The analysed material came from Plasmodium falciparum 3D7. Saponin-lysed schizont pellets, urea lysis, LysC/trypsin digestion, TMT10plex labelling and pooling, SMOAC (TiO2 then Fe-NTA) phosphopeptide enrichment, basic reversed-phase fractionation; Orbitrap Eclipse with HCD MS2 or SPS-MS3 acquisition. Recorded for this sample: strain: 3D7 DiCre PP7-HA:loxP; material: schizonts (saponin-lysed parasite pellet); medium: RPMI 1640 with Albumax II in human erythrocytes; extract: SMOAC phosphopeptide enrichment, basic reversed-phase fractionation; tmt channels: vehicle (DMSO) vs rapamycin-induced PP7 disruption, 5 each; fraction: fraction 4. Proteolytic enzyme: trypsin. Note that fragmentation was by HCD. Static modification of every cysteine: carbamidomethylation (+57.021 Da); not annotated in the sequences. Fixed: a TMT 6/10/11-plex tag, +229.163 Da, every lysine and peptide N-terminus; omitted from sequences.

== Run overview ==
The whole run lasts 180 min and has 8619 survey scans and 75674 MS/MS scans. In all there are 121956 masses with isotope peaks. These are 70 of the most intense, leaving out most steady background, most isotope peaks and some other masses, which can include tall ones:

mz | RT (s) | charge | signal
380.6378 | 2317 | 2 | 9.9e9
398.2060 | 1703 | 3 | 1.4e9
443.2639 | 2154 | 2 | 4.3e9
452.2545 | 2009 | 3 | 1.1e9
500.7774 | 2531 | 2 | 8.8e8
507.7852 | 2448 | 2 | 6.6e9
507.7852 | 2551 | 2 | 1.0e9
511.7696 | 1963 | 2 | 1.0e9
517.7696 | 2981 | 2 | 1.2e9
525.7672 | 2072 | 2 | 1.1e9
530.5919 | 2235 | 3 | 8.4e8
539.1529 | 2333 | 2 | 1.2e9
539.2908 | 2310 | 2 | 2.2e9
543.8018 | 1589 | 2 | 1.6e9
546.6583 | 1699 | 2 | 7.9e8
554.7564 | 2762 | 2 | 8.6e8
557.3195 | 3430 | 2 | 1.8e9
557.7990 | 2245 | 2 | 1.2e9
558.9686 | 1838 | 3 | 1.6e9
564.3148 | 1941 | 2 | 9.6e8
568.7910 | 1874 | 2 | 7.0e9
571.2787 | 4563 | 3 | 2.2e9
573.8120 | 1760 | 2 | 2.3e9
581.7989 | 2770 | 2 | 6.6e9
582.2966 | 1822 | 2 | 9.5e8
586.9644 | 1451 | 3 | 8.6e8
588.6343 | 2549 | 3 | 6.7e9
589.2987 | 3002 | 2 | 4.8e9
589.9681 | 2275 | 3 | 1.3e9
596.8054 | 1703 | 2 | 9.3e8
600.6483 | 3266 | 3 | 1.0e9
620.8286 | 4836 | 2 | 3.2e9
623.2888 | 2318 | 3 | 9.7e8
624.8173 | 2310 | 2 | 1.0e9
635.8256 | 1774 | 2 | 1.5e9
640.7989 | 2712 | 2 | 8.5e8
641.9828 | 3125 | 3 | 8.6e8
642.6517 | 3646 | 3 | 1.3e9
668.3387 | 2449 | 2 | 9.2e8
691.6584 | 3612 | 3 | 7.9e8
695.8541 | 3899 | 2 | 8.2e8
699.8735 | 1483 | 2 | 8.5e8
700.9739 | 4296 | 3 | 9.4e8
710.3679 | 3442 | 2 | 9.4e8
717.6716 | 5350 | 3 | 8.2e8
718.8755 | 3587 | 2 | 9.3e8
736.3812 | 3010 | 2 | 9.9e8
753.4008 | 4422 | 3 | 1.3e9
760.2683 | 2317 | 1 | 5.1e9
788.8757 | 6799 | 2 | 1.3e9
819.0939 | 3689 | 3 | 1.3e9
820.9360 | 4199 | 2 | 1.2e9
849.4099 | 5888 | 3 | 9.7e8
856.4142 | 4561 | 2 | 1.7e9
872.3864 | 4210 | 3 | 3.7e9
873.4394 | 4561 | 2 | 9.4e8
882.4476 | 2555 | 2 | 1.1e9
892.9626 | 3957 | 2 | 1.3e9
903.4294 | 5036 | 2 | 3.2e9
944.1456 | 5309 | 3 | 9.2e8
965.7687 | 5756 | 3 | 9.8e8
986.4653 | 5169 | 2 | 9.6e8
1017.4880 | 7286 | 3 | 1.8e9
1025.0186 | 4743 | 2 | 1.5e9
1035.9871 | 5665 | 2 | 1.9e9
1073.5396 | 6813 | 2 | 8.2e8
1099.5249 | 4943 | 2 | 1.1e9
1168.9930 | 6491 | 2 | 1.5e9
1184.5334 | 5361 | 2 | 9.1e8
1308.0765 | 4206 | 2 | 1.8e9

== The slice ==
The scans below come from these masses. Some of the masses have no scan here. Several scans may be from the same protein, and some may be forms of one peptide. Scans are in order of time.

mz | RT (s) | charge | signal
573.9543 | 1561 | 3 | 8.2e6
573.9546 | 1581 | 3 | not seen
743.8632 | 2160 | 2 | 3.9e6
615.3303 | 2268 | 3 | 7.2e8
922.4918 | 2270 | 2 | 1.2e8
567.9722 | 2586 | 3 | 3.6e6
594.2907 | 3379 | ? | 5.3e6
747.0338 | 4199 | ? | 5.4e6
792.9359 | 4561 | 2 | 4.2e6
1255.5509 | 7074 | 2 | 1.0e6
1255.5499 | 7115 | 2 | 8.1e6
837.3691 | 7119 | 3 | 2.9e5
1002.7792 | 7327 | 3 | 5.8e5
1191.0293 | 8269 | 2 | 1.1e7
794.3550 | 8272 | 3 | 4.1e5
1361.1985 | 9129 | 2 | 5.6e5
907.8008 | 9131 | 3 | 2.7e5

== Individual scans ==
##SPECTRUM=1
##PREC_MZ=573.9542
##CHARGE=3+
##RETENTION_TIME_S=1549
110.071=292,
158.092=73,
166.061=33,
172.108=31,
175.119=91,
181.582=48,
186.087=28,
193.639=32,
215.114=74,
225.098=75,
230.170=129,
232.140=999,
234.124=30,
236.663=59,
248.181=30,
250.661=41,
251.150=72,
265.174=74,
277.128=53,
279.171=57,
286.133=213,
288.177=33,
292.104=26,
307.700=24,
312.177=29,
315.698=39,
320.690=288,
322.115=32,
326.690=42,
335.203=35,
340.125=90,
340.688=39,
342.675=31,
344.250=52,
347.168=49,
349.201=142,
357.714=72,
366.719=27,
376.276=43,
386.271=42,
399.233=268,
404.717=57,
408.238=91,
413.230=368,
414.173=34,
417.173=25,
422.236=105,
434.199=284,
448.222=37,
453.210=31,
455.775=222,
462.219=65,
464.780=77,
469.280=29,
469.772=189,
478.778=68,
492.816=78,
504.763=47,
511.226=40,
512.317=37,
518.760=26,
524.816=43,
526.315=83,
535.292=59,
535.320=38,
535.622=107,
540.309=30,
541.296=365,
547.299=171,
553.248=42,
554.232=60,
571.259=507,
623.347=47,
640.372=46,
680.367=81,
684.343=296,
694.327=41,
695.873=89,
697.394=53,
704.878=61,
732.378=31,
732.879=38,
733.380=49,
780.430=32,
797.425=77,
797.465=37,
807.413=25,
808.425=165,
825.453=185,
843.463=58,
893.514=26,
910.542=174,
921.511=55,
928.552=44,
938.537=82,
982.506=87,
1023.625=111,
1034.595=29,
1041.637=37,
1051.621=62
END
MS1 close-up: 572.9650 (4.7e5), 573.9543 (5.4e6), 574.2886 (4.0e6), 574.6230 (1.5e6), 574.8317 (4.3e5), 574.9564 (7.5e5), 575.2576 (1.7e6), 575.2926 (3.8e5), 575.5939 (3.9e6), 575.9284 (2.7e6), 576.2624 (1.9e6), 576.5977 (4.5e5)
Candidate: RNGT(+79.97)GQIIHSDGR [0.99]
Source protein: MORN repeat protein, putative (PF3D7_1461400, Q8IKL8)
Explained peaks: 232.140 [y2+]; 571.259 [y5+]; 413.230 [b6-H3PO4++]; 541.296 [p-H3PO4+++]; 684.343 [y6+]; 110.071 [Imm-H]; 320.690 [b4-H3PO4++]; 434.199 [y4+]; 286.133 [y5++]; 469.772 [b7-H3PO4++]; 825.453 [b6-H3PO4+]; 349.201 [b5-H3PO4++]; 230.170 [intact tag]; 175.119 [y1+]; 340.125 [HSD internal]; 695.873 [b11-H3PO4++]; 982.506 [y9+]; 526.315 [b8-H3PO4++]; 938.537 [b7-H3PO4+]; 797.425 [y7+]; 225.098 [HS internal]; 215.114 [y2-NH3+]; 158.092 [y1-NH3+]; 251.150 [IH internal]; 462.219 [b6++]; 1051.621 [b8-H3PO4+]; 554.232 [y5-NH3+]; 279.171 [b3++]; 277.128 [y5-H2O++]; 697.394 [b5-H3PO4+]; 347.168 [y3+]; 640.372 [b4-H3PO4+]; 553.248 [y5-H2O+]; 386.271 [b1+]; 250.661 [b2++]; 193.639 [b1++]; 322.115 [HSD-H2O internal]; 453.210 [b6-H2O++]; 342.675 [y6++]; 540.309 [b3-NH3+]; 186.087 [GQ internal]; 518.760 [b7++]; 417.173 [y4-NH3+]

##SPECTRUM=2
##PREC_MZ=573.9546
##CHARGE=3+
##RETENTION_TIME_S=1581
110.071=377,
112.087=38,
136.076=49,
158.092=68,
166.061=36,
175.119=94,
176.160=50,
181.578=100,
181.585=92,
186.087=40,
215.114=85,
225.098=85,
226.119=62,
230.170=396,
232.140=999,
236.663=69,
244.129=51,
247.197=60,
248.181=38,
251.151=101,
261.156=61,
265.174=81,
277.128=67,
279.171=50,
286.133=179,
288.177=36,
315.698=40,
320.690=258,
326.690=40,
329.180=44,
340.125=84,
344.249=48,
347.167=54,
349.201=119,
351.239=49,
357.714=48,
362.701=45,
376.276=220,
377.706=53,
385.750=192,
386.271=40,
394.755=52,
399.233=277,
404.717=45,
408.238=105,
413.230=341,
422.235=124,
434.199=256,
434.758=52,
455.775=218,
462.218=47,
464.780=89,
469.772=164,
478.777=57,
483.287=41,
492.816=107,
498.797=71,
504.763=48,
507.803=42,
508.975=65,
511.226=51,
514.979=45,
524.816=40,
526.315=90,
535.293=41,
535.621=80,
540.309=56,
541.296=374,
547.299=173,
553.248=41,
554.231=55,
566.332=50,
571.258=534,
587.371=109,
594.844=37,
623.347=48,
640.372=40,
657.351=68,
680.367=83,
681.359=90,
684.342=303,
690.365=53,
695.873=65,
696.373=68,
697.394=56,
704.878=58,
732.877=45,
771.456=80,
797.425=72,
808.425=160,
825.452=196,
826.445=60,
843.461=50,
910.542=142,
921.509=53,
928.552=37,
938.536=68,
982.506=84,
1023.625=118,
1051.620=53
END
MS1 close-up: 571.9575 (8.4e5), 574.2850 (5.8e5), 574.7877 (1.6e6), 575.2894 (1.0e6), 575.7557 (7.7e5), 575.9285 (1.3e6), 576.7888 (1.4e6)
The same precursor as scan 1. The peaks in common include that scan's y2+, y3+, y4+, y5+, y5++, y6+, y7+ and y9+.
Candidate: RNGT(+79.97)GQIIHSDGR [0.99]
Source protein: MORN repeat protein, putative (PF3D7_1461400, Q8IKL8)
Explained peaks: 232.140 [y2+]; 571.258 [y5+]; 230.170 [intact tag]; 110.071 [Imm-H]; 541.296 [p-H3PO4+++]; 413.230 [b6-H3PO4++]; 684.342 [y6+]; 320.690 [b4-H3PO4++]; 434.199 [y4+]; 825.452 [b6-H3PO4+]; 286.133 [y5++]; 469.772 [b7-H3PO4++]; 349.201 [b5-H3PO4++]; 251.151 [IH internal]; 175.119 [y1+]; 526.315 [b8-H3PO4++]; 225.098 [HS internal]; 215.114 [y2-NH3+]; 982.506 [y9+]; 340.125 [HSD internal]; 797.425 [y7+]; 158.092 [y1-NH3+]; 696.373 [b11-H3PO4++ M+1]; 938.536 [b7-H3PO4+]; 277.128 [y5-H2O++]; 695.873 [b11-H3PO4++]; 540.309 [b3-NH3+]; 697.394 [b5-H3PO4+]; 554.231 [y5-NH3+]; 347.167 [y3+]; 1051.620 [b8-H3PO4+]; 279.171 [b3++]; 462.218 [b6++]; 553.248 [y5-H2O+]; 483.287 [b2-NH3+]; 386.271 [b1+]; 640.372 [b4-H3PO4+]; 186.087 [GQ internal]; 112.087 [Imm-R-NH3]; 594.844 [b9-H3PO4++]

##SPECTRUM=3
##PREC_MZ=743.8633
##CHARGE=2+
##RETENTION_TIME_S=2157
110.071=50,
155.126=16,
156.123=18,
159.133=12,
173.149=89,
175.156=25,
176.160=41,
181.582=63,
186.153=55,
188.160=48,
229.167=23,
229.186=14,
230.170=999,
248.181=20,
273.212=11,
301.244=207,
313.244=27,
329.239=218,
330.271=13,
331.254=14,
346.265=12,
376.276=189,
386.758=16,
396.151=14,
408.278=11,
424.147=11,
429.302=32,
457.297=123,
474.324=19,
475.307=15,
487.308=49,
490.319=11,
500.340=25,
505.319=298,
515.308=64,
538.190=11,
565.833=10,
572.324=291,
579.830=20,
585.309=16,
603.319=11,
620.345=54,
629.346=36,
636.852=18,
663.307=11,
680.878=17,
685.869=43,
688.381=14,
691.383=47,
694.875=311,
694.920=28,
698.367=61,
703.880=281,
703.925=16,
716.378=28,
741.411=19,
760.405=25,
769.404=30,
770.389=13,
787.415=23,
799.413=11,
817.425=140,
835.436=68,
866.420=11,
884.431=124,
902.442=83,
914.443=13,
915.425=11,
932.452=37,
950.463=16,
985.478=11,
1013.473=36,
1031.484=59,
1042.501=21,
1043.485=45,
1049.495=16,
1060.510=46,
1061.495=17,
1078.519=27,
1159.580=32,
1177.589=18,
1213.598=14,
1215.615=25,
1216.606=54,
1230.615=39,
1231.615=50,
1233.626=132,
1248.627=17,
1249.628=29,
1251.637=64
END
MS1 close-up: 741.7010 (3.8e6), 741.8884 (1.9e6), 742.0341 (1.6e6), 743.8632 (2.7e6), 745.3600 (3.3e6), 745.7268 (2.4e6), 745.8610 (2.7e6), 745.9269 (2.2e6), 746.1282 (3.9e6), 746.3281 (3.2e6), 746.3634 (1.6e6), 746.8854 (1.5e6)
Candidate: VQDGS(+79.97)ADEK [0.99]
Source protein: Uncharacterized protein (PF3D7_1026000, Q8IJE1)
Explained peaks: 230.170 [intact tag]; 694.875 [p-H3PO4++]; 505.319 [y2+]; 572.324 [b3+]; 329.239 [b1+]; 301.244 [a1+]; 376.276 [y1+]; 817.425 [y6-H3PO4+]; 884.431 [b7-H3PO4+]; 457.297 [b2+]; 698.367 [b5-H3PO4+]; 620.345 [y3+]; 487.308 [y2-H2O+]; 691.383 [y4+]; 1060.510 [y8-H3PO4+]; 932.452 [y7-H3PO4+]; 1013.473 [b8-H3PO4+]; 629.346 [b4+]; 429.302 [a2+]; 769.404 [b6-H3PO4+]; 760.405 [y5-H3PO4+]; 603.319 [y3-NH3+]

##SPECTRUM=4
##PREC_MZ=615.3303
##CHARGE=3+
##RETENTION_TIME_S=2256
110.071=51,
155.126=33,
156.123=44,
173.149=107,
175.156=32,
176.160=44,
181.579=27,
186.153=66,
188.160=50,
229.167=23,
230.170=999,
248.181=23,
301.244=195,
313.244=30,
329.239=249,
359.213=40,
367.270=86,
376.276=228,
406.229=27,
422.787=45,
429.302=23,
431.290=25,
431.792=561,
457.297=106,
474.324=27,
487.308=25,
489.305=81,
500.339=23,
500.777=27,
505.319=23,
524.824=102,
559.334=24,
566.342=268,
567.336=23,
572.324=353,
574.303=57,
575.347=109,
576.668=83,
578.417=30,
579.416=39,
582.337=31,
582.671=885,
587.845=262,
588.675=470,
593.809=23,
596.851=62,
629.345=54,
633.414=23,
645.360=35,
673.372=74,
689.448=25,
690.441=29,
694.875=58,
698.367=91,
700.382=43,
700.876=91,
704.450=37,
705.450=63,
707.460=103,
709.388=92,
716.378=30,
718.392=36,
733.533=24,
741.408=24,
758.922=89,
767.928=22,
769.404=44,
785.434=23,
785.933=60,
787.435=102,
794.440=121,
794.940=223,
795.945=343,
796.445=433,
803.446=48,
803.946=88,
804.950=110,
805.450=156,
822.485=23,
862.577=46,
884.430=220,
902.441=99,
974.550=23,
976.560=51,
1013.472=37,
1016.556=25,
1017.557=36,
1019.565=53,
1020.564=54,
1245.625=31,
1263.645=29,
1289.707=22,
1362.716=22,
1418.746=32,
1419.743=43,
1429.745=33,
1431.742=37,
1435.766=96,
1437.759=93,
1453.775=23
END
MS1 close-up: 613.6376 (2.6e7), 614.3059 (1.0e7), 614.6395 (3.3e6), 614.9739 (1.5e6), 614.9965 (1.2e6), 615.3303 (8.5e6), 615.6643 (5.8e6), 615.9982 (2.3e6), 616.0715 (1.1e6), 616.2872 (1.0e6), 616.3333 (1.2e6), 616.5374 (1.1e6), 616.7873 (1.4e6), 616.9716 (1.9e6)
Against scan 3, this peptide measures about 357.26 Da heavier. Shared peaks include scan 3's b1+, b2+, b3+, b4+ and y1+. Shifted by that mass: scan 3's y2+ to 862.577 (y3+ here).
Candidate: VQDGS(+79.97)ADEKK [0.99]
Source protein: Uncharacterized protein (PF3D7_1026000, Q8IJE1)
Explained peaks: 230.170 [intact tag]; 582.671 [p-H3PO4+++]; 431.792 [y3++]; 572.324 [b3+]; 587.845 [y7-H3PO4++]; 329.239 [b1+]; 376.276 [y1+]; 884.430 [b7-H3PO4+]; 301.244 [a1+]; 457.297 [b2+]; 524.824 [y5++]; 709.388 [y9-H3PO4++]; 698.367 [b5-H3PO4+]; 367.270 [y2++]; 489.305 [y4++]; 673.372 [ADEK internal]; 629.345 [b4+]; 862.577 [y3+]; 422.787 [y3-H2O++]; 769.404 [b6-H3PO4+]; 1013.472 [b8-H3PO4+]; 645.360 [y8-H3PO4++]; 733.533 [y2+]; 559.334 [y6-H3PO4++]; 429.302 [a2+]; 1289.707 [y8-H3PO4+]

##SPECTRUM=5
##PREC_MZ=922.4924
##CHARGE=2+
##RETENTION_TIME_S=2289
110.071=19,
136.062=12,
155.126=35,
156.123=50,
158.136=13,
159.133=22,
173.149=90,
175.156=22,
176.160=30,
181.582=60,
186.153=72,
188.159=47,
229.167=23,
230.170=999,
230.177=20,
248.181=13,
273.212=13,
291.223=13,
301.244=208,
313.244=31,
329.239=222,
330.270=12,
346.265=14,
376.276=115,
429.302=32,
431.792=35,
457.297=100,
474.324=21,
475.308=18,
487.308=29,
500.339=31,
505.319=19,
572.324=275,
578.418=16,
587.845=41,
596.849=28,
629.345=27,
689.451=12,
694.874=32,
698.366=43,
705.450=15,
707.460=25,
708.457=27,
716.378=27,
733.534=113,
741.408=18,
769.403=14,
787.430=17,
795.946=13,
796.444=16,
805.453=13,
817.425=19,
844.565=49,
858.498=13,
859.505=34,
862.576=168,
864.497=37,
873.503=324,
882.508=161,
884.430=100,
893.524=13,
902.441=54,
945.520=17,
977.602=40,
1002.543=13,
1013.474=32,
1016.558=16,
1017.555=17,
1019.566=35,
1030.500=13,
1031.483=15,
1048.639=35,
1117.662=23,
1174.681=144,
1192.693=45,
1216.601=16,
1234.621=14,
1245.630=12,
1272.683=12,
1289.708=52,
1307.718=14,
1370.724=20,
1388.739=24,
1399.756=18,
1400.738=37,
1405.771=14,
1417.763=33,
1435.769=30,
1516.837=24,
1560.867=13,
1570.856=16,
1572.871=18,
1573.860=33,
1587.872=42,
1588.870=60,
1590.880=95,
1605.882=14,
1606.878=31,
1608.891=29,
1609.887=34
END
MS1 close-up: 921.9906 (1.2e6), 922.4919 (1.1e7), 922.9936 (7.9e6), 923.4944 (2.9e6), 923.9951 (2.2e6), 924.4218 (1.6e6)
The same neutral mass as scan 4, in a different charge state. Recurring here: that scan's b1+, b2+, b3+, b4+, y1+, y2+ and y3+.
Candidate: VQDGS(+79.97)ADEKK [0.99]
Source protein: Uncharacterized protein (PF3D7_1026000, Q8IJE1)
Explained peaks: 230.170 [intact tag]; 873.503 [p-H3PO4++]; 572.324 [b3+]; 329.239 [b1+]; 301.244 [a1+]; 862.576 [y3+]; 1174.681 [y7-H3PO4+]; 376.276 [y1+]; 733.534 [y2+]; 457.297 [b2+]; 884.430 [b7-H3PO4+]; 1289.708 [y8-H3PO4+]; 844.565 [y3-H2O+]; 698.366 [b5-H3PO4+]; 587.845 [y7-H3PO4++]; 977.602 [y4+]; 1048.639 [y5+]; 1417.763 [y9-H3PO4+]; 429.302 [a2+]; 1013.474 [b8-H3PO4+]; 487.308 [EK internal]; 629.345 [b4+]; 1117.662 [y6-H3PO4+]; 1370.724 [b9-H3PO4+]; 769.403 [b6-H3PO4+]

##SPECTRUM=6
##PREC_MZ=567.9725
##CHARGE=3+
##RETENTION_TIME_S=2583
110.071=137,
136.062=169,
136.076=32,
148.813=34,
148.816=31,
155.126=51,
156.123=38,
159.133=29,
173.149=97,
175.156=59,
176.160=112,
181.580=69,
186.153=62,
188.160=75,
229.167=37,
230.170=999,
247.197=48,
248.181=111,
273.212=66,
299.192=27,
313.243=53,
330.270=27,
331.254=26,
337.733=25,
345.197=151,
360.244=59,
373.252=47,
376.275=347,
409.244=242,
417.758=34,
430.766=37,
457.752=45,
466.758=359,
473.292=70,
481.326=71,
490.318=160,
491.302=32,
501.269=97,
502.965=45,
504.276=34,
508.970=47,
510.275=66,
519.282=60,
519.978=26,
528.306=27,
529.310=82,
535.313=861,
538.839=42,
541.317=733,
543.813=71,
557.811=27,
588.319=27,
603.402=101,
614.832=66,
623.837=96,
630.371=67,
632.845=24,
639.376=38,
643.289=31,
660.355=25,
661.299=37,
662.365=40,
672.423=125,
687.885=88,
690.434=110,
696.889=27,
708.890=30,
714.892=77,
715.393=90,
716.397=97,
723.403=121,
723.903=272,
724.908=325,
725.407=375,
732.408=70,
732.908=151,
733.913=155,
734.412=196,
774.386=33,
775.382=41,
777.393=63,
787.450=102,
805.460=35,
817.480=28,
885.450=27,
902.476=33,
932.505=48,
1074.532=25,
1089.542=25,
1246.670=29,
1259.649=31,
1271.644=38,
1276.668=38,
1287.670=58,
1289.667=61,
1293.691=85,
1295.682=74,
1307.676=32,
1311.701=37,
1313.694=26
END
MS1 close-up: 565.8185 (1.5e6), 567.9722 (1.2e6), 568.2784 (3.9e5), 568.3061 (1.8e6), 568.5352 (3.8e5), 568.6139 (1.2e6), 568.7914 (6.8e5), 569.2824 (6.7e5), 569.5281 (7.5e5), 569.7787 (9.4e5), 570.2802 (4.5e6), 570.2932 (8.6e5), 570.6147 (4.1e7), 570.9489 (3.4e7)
Candidate: DKDDS(+79.97)LNK [0.99]
Source protein: Uncharacterized protein (PF3D7_1026000, Q8IJE1)
Explained peaks: 230.170 [intact tag]; 535.313 [p-H3PO4+++]; 466.758 [b4++]; 376.275 [y1+]; 409.244 [b3++]; 490.318 [y2+]; 345.197 [b1+]; 672.423 [y4-H3PO4+]; 787.450 [y5-H3PO4+]; 603.402 [y3+]; 501.269 [b5-H3PO4++]; 473.292 [y2-NH3+]; 630.371 [y7-H3PO4++]; 614.832 [b7-H3PO4++]; 932.505 [b4+]; 457.752 [b4-H2O++]; 902.476 [y6-H3PO4+]; 817.480 [b3+]; 557.811 [b6-H3PO4++]; 588.319 [KDD internal]

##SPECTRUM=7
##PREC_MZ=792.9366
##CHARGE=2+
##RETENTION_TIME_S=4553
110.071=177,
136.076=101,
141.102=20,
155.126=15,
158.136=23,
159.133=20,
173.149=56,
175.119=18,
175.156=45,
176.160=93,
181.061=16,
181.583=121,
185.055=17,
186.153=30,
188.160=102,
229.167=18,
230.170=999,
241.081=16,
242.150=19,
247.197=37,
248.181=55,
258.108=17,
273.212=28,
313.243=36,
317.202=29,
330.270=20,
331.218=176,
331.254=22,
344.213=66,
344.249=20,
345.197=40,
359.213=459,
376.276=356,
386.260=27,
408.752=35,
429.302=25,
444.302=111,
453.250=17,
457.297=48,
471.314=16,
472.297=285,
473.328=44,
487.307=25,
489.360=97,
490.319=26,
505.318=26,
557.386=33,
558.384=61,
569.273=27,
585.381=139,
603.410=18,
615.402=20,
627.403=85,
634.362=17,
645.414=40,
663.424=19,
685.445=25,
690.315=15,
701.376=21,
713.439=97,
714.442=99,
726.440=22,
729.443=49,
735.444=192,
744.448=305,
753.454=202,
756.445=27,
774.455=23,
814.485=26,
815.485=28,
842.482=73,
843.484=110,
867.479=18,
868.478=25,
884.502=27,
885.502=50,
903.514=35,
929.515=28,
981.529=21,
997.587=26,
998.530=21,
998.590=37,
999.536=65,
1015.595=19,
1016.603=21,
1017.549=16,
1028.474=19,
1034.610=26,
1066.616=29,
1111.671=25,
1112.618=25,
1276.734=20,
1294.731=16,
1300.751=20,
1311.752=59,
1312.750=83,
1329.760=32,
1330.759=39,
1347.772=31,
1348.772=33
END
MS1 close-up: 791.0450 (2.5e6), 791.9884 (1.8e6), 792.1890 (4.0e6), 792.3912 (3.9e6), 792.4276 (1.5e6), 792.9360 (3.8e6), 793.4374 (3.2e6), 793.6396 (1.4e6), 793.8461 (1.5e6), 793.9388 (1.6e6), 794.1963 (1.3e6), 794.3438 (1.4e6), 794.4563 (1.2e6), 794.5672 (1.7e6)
Candidate: EIIQESS(+79.97)IK [0.95]
Source protein: MORN repeat protein, putative (PF3D7_1461400, Q8IKL8)
Explained peaks: 230.170 [intact tag]; 359.213 [b1+]; 376.276 [y1+]; 472.297 [b2+]; 331.218 [a1+]; 585.381 [b3+]; 444.302 [a2+]; 713.439 [b4+]; 489.360 [y2+]; 842.482 [b5+]; 558.384 [y3-H3PO4+]; 645.414 [y4-H3PO4+]; 557.386 [a3+]; 929.515 [b6+]; 814.485 [a5+]; 685.445 [a4+]; 774.455 [y5-H3PO4+]; 998.530 [b7-H3PO4+]; 1016.603 [y7-H3PO4+ M+1]; 1015.595 [y7-H3PO4+]

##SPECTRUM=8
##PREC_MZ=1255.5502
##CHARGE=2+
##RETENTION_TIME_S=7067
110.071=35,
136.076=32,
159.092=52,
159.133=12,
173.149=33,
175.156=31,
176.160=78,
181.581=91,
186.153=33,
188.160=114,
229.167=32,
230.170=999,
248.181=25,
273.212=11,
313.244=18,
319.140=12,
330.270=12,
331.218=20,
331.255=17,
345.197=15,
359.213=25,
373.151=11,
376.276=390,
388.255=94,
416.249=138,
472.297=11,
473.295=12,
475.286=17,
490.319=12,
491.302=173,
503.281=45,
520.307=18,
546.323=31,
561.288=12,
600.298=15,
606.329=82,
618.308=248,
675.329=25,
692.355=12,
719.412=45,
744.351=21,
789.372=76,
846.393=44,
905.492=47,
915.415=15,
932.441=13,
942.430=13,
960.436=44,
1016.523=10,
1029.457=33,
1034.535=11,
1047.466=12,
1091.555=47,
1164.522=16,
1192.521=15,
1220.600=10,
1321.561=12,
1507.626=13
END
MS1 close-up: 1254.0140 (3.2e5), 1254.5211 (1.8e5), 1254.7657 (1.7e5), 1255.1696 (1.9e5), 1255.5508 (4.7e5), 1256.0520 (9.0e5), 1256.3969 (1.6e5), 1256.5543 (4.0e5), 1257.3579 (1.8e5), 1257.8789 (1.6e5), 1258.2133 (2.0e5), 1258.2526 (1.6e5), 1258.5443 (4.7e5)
Candidate: WSDGNGNS(+79.97)YEGEWLDDK [0.99]
Source protein: MORN repeat protein, putative (PF3D7_1461400, Q8IKL8)
Explained peaks: 230.170 [intact tag]; 376.276 [y1+]; 618.308 [b3+]; 491.302 [y2+]; 416.249 [b1+]; 388.255 [a1+]; 606.329 [y3+]; 789.372 [b5+]; 159.092 [Imm-W]; 905.492 [y5+]; 1091.555 [y7+]; 503.281 [b2+]; 719.412 [y4+]; 960.436 [b7+]; 846.393 [b6+]; 1029.457 [b8-H3PO4+]; 136.076 [Imm-Y]; 675.329 [b4+]; 475.286 [a2+]; 1192.521 [b9-H3PO4+]; 600.298 [b3-H2O+]; 1507.626 [b12-H3PO4+]; 932.441 [a7+]; 942.430 [b7-H2O+]; 1321.561 [b10-H3PO4+]; 473.295 [y2-H2O+]; 1034.535 [y6+]; 373.151 [GEW internal]; 1220.600 [y8+]; 1016.523 [y6-H2O+]

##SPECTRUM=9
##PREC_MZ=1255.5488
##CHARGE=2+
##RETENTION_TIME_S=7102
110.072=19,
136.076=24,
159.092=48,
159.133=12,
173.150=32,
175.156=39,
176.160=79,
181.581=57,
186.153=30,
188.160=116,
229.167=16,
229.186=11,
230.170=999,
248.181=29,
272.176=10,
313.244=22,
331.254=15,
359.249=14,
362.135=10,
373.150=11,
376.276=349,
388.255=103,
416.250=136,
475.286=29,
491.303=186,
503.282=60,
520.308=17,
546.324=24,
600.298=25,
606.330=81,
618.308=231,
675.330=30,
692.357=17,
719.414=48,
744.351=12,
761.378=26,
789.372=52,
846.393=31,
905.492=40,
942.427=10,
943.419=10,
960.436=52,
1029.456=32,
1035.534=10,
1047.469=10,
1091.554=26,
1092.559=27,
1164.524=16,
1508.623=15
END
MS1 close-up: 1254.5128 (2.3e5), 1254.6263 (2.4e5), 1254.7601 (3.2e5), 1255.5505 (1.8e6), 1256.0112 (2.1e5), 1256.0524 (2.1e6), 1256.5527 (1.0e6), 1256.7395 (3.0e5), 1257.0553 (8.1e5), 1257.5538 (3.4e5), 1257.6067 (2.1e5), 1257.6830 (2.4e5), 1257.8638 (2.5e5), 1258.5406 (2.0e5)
The same precursor as scan 8. A modification may sit on another residue here, which would move the fragments between the two sites. Recurring here: scan 8's b6+, b7+, y1+, y2+, y3+, y4+, y5+ and y7+.
Candidate: WSDGNGNSY(+79.97)EGEWLDDK [0.90]; WSDGNGNS(+79.97)YEGEWLDDK [0.10]
Source protein: MORN repeat protein, putative (PF3D7_1461400, Q8IKL8)
Explained peaks for the leading candidate: 230.170 [intact tag]; 376.276 [y1+]; 618.308 [b3+]; 491.303 [y2+]; 416.250 [b1+]; 388.255 [a1+]; 606.330 [y3+]; 503.282 [b2+]; 789.372 [b5+]; 960.436 [b7+]; 719.414 [y4+]; 159.092 [Imm-W]; 905.492 [y5+]; 1029.456 [b8-H2O+]; 846.393 [b6+]; 675.330 [b4+]; 475.286 [a2+]; 1092.559 [y7+ M+1]; 761.378 [a5+]; 1091.554 [y7+]; 600.298 [b3-H2O+]; 136.076 [Imm-Y]; 359.249 [y1-NH3+]; 373.150 [GEW internal]; 1047.469 [b8+]; 942.427 [b7-H2O+]; 943.419 [b7-NH3+]

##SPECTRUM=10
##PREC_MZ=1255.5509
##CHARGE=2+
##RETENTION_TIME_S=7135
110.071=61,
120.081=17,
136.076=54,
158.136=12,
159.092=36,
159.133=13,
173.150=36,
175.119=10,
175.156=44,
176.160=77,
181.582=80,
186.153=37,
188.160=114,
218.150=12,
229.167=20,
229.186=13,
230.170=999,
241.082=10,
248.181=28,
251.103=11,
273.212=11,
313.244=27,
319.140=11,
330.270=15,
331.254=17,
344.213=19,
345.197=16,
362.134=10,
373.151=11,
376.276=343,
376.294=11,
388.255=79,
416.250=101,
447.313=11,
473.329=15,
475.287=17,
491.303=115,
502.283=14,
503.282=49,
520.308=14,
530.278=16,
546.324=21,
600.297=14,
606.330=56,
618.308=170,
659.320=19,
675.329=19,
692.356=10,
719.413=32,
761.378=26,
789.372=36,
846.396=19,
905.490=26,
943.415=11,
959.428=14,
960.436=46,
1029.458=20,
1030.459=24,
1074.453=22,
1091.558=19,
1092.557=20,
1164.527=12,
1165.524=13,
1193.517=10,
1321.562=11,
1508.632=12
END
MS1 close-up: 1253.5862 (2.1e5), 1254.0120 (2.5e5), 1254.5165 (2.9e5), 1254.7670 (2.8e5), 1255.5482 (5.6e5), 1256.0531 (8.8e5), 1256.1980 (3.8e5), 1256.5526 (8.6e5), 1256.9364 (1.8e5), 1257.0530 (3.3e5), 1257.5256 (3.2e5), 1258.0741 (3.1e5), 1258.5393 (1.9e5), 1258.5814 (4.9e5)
The same precursor as scan 8. Recurring here: that scan's b6+, b7+, y1+, y2+, y3+, y4+, y5+ and y7+.
Candidate: WSDGNGNS(+79.97)YEGEWLDDK [0.90]; WSDGNGNSY(+79.97)EGEWLDDK [0.10]
Source protein: MORN repeat protein, putative (PF3D7_1461400, Q8IKL8)
Explained peaks for the leading candidate: 230.170 [intact tag]; 376.276 [y1+]; 618.308 [b3+]; 491.303 [y2+]; 416.250 [b1+]; 388.255 [a1+]; 606.330 [y3+]; 136.076 [Imm-Y]; 503.282 [b2+]; 960.436 [b7+]; 789.372 [b5+]; 159.092 [Imm-W]; 719.413 [y4+]; 905.490 [y5+]; 761.378 [a5+]; 1030.459 [b8-H3PO4+ M+1]; 1029.458 [b8-H3PO4+]; 1092.557 [y7+ M+1]; 1091.558 [y7+]; 675.329 [b4+]; 846.396 [b6+]; 475.287 [a2+]; 600.297 [b3-H2O+]; 373.151 [GEW internal]; 1321.562 [b10-H3PO4+]; 943.415 [b7-NH3+]

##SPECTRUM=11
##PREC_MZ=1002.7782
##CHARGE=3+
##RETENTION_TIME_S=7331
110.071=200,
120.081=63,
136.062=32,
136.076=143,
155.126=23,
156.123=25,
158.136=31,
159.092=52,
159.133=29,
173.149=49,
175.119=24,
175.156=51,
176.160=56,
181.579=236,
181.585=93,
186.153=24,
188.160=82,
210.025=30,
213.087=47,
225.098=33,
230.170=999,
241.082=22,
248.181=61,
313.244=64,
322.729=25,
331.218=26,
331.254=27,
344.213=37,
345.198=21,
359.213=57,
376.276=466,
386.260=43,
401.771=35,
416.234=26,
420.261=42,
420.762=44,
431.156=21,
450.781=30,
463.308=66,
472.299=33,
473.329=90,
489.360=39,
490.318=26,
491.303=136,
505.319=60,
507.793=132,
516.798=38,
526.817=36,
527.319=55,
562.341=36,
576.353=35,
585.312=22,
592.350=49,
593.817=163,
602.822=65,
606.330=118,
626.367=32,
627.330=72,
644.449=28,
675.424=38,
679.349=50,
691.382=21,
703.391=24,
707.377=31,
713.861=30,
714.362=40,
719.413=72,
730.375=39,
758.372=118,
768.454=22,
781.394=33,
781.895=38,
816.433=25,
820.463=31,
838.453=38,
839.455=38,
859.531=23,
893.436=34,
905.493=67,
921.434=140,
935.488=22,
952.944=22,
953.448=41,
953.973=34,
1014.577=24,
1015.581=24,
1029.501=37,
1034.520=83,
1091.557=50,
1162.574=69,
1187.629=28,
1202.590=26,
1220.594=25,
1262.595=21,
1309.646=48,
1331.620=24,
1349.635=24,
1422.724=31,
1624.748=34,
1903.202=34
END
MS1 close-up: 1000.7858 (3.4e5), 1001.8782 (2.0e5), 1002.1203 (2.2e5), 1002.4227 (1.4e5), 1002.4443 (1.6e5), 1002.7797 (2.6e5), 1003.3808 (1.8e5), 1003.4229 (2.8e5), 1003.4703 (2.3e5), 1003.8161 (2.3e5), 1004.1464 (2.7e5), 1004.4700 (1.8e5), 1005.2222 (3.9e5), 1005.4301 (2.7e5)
Candidate: GKWSDGN(+0.98)GNS(+79.97)Y(+79.97)EGEWLDDK at M+1 [0.90]
Source protein: MORN repeat protein, putative (PF3D7_1461400, Q8IKL8)
Explained peaks: 230.170 [intact tag]; 376.276 [y1+]; 593.817 [b7-H2O++]; 136.076 [Imm-Y]; 491.303 [y2+]; 507.793 [b5-H2O++]; 606.330 [y3+]; 719.413 [y4+]; 905.493 [y5+]; 602.822 [b7++]; 159.092 [Imm-W]; 679.349 [b9-H2O++]; 1091.557 [y7+]; 516.798 [b5++]; 644.449 [b2+]; 1202.590 [y8-H2O+]; 1220.594 [y8+]; 322.729 [b2++]; 1015.581 [b5-H2O+ M+1]; 1014.577 [b5-H2O+]

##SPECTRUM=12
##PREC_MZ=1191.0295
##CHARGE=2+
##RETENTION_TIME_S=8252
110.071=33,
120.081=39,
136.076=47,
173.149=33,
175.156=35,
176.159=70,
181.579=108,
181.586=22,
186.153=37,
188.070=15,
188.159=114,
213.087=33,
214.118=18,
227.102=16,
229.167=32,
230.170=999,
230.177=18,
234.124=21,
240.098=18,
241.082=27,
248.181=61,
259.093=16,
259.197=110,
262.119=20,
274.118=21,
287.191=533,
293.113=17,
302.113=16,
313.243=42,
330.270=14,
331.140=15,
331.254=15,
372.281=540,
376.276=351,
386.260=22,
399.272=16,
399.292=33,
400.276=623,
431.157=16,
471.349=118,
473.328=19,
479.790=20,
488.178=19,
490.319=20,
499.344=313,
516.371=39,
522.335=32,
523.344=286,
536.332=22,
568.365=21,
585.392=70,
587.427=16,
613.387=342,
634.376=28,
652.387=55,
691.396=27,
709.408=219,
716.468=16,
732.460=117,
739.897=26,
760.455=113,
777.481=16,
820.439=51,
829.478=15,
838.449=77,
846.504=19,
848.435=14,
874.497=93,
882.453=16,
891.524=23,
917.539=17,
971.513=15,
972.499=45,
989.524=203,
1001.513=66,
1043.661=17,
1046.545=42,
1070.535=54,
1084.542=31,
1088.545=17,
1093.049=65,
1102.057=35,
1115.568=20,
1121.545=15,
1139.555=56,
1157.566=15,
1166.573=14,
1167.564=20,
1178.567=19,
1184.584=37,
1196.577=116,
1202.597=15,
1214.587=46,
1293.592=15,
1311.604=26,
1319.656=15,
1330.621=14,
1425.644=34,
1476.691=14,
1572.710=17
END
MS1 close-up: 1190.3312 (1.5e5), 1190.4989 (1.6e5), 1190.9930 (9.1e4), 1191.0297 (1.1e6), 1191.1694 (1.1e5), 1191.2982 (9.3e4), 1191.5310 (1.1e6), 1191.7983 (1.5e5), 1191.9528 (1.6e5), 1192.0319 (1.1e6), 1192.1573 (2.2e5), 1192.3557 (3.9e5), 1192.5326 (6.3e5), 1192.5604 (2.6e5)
Candidate: GIVNFNDGS(+79.97)S(+79.97)YEGEFK [0.98]
Source protein: MORN repeat protein, putative (PF3D7_1461400, Q8IKL8)
Explained peaks: 230.170 [intact tag]; 400.276 [b2+]; 372.281 [a2+]; 287.191 [b1+]; 376.276 [y1+]; 613.387 [b4+]; 499.344 [b3+]; 523.344 [y2+]; 709.408 [y4+]; 989.524 [b7+]; 471.349 [a3+]; 732.460 [a5+]; 760.455 [b5+]; 259.197 [a1+]; 874.497 [b6+]; 838.449 [y5+]; 585.392 [a4+]; 1001.513 [y6+]; 652.387 [y3+]; 1070.535 [y7-H3PO4+]; 820.439 [y5-H2O+]; 136.076 [Imm-Y]; 972.499 [b7-NH3+]; 1046.545 [b8+]; 120.081 [Imm-F]; 634.376 [y3-H2O+]; 691.396 [y4-H2O+]; 234.124 [NF-CO internal]; 262.119 [NF internal]; 1115.568 [b9-H3PO4+]; 846.504 [a6+]; 214.118 [VN internal]; 293.113 [YE internal]; 971.513 [b7-H2O+]

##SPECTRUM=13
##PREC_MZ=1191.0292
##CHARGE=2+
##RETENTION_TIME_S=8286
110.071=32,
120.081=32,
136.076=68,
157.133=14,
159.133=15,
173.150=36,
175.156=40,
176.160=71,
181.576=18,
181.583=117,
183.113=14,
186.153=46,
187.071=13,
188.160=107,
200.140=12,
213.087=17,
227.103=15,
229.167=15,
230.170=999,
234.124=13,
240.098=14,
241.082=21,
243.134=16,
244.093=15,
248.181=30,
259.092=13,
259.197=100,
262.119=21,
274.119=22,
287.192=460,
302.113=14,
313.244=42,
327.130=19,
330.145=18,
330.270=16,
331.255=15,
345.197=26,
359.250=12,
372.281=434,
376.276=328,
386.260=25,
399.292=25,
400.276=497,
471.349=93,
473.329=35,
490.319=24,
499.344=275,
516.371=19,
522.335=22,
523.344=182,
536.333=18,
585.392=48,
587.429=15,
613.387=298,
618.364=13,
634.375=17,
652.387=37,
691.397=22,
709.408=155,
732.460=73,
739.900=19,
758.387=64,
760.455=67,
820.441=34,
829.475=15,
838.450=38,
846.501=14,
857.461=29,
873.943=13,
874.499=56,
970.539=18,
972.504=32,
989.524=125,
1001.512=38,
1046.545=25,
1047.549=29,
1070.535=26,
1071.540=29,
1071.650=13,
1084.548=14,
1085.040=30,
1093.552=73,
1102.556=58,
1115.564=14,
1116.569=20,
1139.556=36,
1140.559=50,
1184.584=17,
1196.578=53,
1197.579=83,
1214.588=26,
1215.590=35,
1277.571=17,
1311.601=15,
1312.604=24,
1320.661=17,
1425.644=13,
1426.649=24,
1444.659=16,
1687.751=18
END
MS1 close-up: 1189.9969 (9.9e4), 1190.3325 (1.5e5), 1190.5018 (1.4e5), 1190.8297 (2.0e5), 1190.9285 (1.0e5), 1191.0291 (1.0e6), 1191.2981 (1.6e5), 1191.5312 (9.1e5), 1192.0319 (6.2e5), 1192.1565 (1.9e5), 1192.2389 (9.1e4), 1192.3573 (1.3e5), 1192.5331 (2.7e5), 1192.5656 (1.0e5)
The same precursor as scan 12. The peaks in common include that scan's b7+, b8+, y1+, y2+, y3+, y4+, y5+ and y6+.
Candidate: GIVNFNDGS(+79.97)S(+79.97)YEGEFK [0.99]
Source protein: MORN repeat protein, putative (PF3D7_1461400, Q8IKL8)
Explained peaks: 230.170 [intact tag]; 400.276 [b2+]; 287.192 [b1+]; 372.281 [a2+]; 376.276 [y1+]; 613.387 [b4+]; 499.344 [b3+]; 523.344 [y2+]; 709.408 [y4+]; 989.524 [b7+]; 259.197 [a1+]; 471.349 [a3+]; 732.460 [a5+]; 136.076 [Imm-Y]; 760.455 [b5+]; 874.499 [b6+]; 585.392 [a4+]; 838.450 [y5+]; 1001.512 [y6+]; 652.387 [y3+]; 820.441 [y5-H2O+]; 120.081 [Imm-F]; 972.504 [b7-NH3+]; 1047.549 [b8+ M+1]; 1071.540 [y7-H3PO4+ M+1]; 1070.535 [y7-H3PO4+]; 1046.545 [b8+]; 691.397 [y4-H2O+]; 262.119 [NF internal]; 1116.569 [b9-H3PO4+ M+1]; 634.375 [y3-H2O+]; 1115.564 [b9-H3PO4+]; 846.501 [a6+]; 234.124 [NF-CO internal]; 187.071 [EG internal]; 359.250 [y1-NH3+]

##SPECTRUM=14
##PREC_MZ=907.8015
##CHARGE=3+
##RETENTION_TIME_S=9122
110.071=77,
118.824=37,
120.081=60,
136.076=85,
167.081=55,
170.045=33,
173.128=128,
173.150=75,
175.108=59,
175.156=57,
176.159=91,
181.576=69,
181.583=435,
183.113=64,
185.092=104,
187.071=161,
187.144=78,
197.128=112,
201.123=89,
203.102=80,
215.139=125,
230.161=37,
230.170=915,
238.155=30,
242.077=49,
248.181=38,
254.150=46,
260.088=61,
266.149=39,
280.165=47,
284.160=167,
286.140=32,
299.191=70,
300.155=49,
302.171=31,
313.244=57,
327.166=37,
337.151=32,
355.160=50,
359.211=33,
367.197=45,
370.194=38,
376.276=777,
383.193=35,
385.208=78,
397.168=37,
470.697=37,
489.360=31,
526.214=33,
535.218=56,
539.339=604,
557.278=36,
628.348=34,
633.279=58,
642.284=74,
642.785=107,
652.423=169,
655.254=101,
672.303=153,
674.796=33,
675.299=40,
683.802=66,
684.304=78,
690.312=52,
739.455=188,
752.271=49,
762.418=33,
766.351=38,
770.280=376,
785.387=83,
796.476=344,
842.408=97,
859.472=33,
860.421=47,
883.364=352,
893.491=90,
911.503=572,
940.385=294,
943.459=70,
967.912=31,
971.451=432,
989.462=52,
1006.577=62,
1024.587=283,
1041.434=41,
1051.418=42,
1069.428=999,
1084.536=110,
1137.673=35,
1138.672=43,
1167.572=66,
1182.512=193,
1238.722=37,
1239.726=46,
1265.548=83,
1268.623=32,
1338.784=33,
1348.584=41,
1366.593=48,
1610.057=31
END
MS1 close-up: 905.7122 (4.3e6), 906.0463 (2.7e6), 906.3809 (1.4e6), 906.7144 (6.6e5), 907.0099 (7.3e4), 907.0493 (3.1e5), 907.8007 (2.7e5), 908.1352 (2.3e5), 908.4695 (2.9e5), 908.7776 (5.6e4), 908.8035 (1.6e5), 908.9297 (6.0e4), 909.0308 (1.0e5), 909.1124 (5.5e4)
Candidate: S(+79.97)EEDLGEITTVTLLN(+0.98)GSIYK [0.90]
Source protein: MORN repeat protein, putative (PF3D7_1461400, Q8IKL8)
Explained peaks: 1069.428 [b7+]; 230.170 [intact tag]; 376.276 [y1+]; 539.339 [y2+]; 911.503 [y6+]; 971.451 [b7-H3PO4+]; 770.280 [b4+]; 883.364 [b5+]; 796.476 [y5+]; 940.385 [b6+]; 1024.587 [y7+]; 1182.512 [b8+]; 739.455 [y4+]; 652.423 [y3+]; 284.160 [TTV-H2O internal]; 187.071 [GE internal]; 672.303 [b4-H3PO4+]; 173.128 [TV-CO internal]; 215.139 [IT internal]; 197.128 [IT-H2O internal]; 1084.536 [b8-H3PO4+]; 185.092 [TT-H2O internal]; 655.254 [b3+]; 842.408 [b6-H3PO4+]; 893.491 [y6-H2O+]; 201.123 [TV internal]; 136.076 [Imm-Y]; 1265.548 [b9-H2O+]; 785.387 [b5-H3PO4+]; 203.102 [TT internal]; 187.144 [IT-CO internal]; 183.113 [TV-H2O internal]; 1006.577 [y7-H2O+]; 260.088 [N(+0.98)GS internal]; 175.108 [TT-CO internal]; 300.155 [LGE internal]; 242.077 [N(+0.98)GS-H2O internal]; 752.271 [b4-H2O+]; 1366.593 [b10-H2O+]; 1239.726 [y9+ M+1]; 1138.672 [y8+ M+1]; 1051.418 [b7-H2O+]; 1041.434 [a7+]; 397.168 [b1+]; 1238.722 [y9+]; 557.278 [b3-H3PO4+]; 1137.673 [y8+]; 526.214 [b2+]; 286.140 [DLG internal]; 302.171 [TTV internal]

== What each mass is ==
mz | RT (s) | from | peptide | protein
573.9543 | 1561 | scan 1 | RNGT(+79.97)GQIIHSDGR | MORN repeat protein, putative (Q8IKL8)
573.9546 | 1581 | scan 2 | RNGT(+79.97)GQIIHSDGR | MORN repeat protein, putative (Q8IKL8)
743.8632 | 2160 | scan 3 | VQDGS(+79.97)ADEK | Uncharacterized protein (Q8IJE1)
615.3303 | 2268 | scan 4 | VQDGS(+79.97)ADEKK | Uncharacterized protein (Q8IJE1)
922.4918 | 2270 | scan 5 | VQDGS(+79.97)ADEKK | Uncharacterized protein (Q8IJE1)
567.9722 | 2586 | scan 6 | DKDDS(+79.97)LNK | Uncharacterized protein (Q8IJE1)
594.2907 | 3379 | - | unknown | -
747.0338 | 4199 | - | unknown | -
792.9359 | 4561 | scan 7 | EIIQESS(+79.97)IK | MORN repeat protein, putative (Q8IKL8)
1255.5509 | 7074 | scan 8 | WSDGNGNS(+79.97)YEGEWLDDK | MORN repeat protein, putative (Q8IKL8)
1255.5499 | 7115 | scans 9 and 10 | WSDGNGNS(+79.97)YEGEWLDDK (site uncertain) | MORN repeat protein, putative (Q8IKL8)
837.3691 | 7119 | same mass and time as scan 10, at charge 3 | WSDGNGNS(+79.97)YEGEWLDDK (site uncertain) | MORN repeat protein, putative (Q8IKL8)
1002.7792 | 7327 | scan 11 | GKWSDGN(+0.98)GNS(+79.97)Y(+79.97)EGEWLDDK at M+1 | MORN repeat protein, putative (Q8IKL8)
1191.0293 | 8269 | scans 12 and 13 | GIVNFNDGS(+79.97)S(+79.97)YEGEFK | MORN repeat protein, putative (Q8IKL8)
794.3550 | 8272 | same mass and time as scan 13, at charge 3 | GIVNFNDGS(+79.97)S(+79.97)YEGEFK | MORN repeat protein, putative (Q8IKL8)
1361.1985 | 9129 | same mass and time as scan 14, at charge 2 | S(+79.97)EEDLGEITTVTLLN(+0.98)GSIYK | MORN repeat protein, putative (Q8IKL8)
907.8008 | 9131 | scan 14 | S(+79.97)EEDLGEITTVTLLN(+0.98)GSIYK | MORN repeat protein, putative (Q8IKL8)

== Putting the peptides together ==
- Scans 1, 2, 7, 8, 9, 10, 11, 12, 13 and 14: 6 peptides of MORN repeat protein, putative (PF3D7_1461400, Q8IKL8). These scans cover residues 32-51, 63-78, 86-104, 223-235 and 284-292 of its 322 residues.
- Scans 3, 4, 5 and 6: 3 peptides of Uncharacterized protein (PF3D7_1026000, Q8IJE1). These scans cover residues 246-263 of its 363 residues.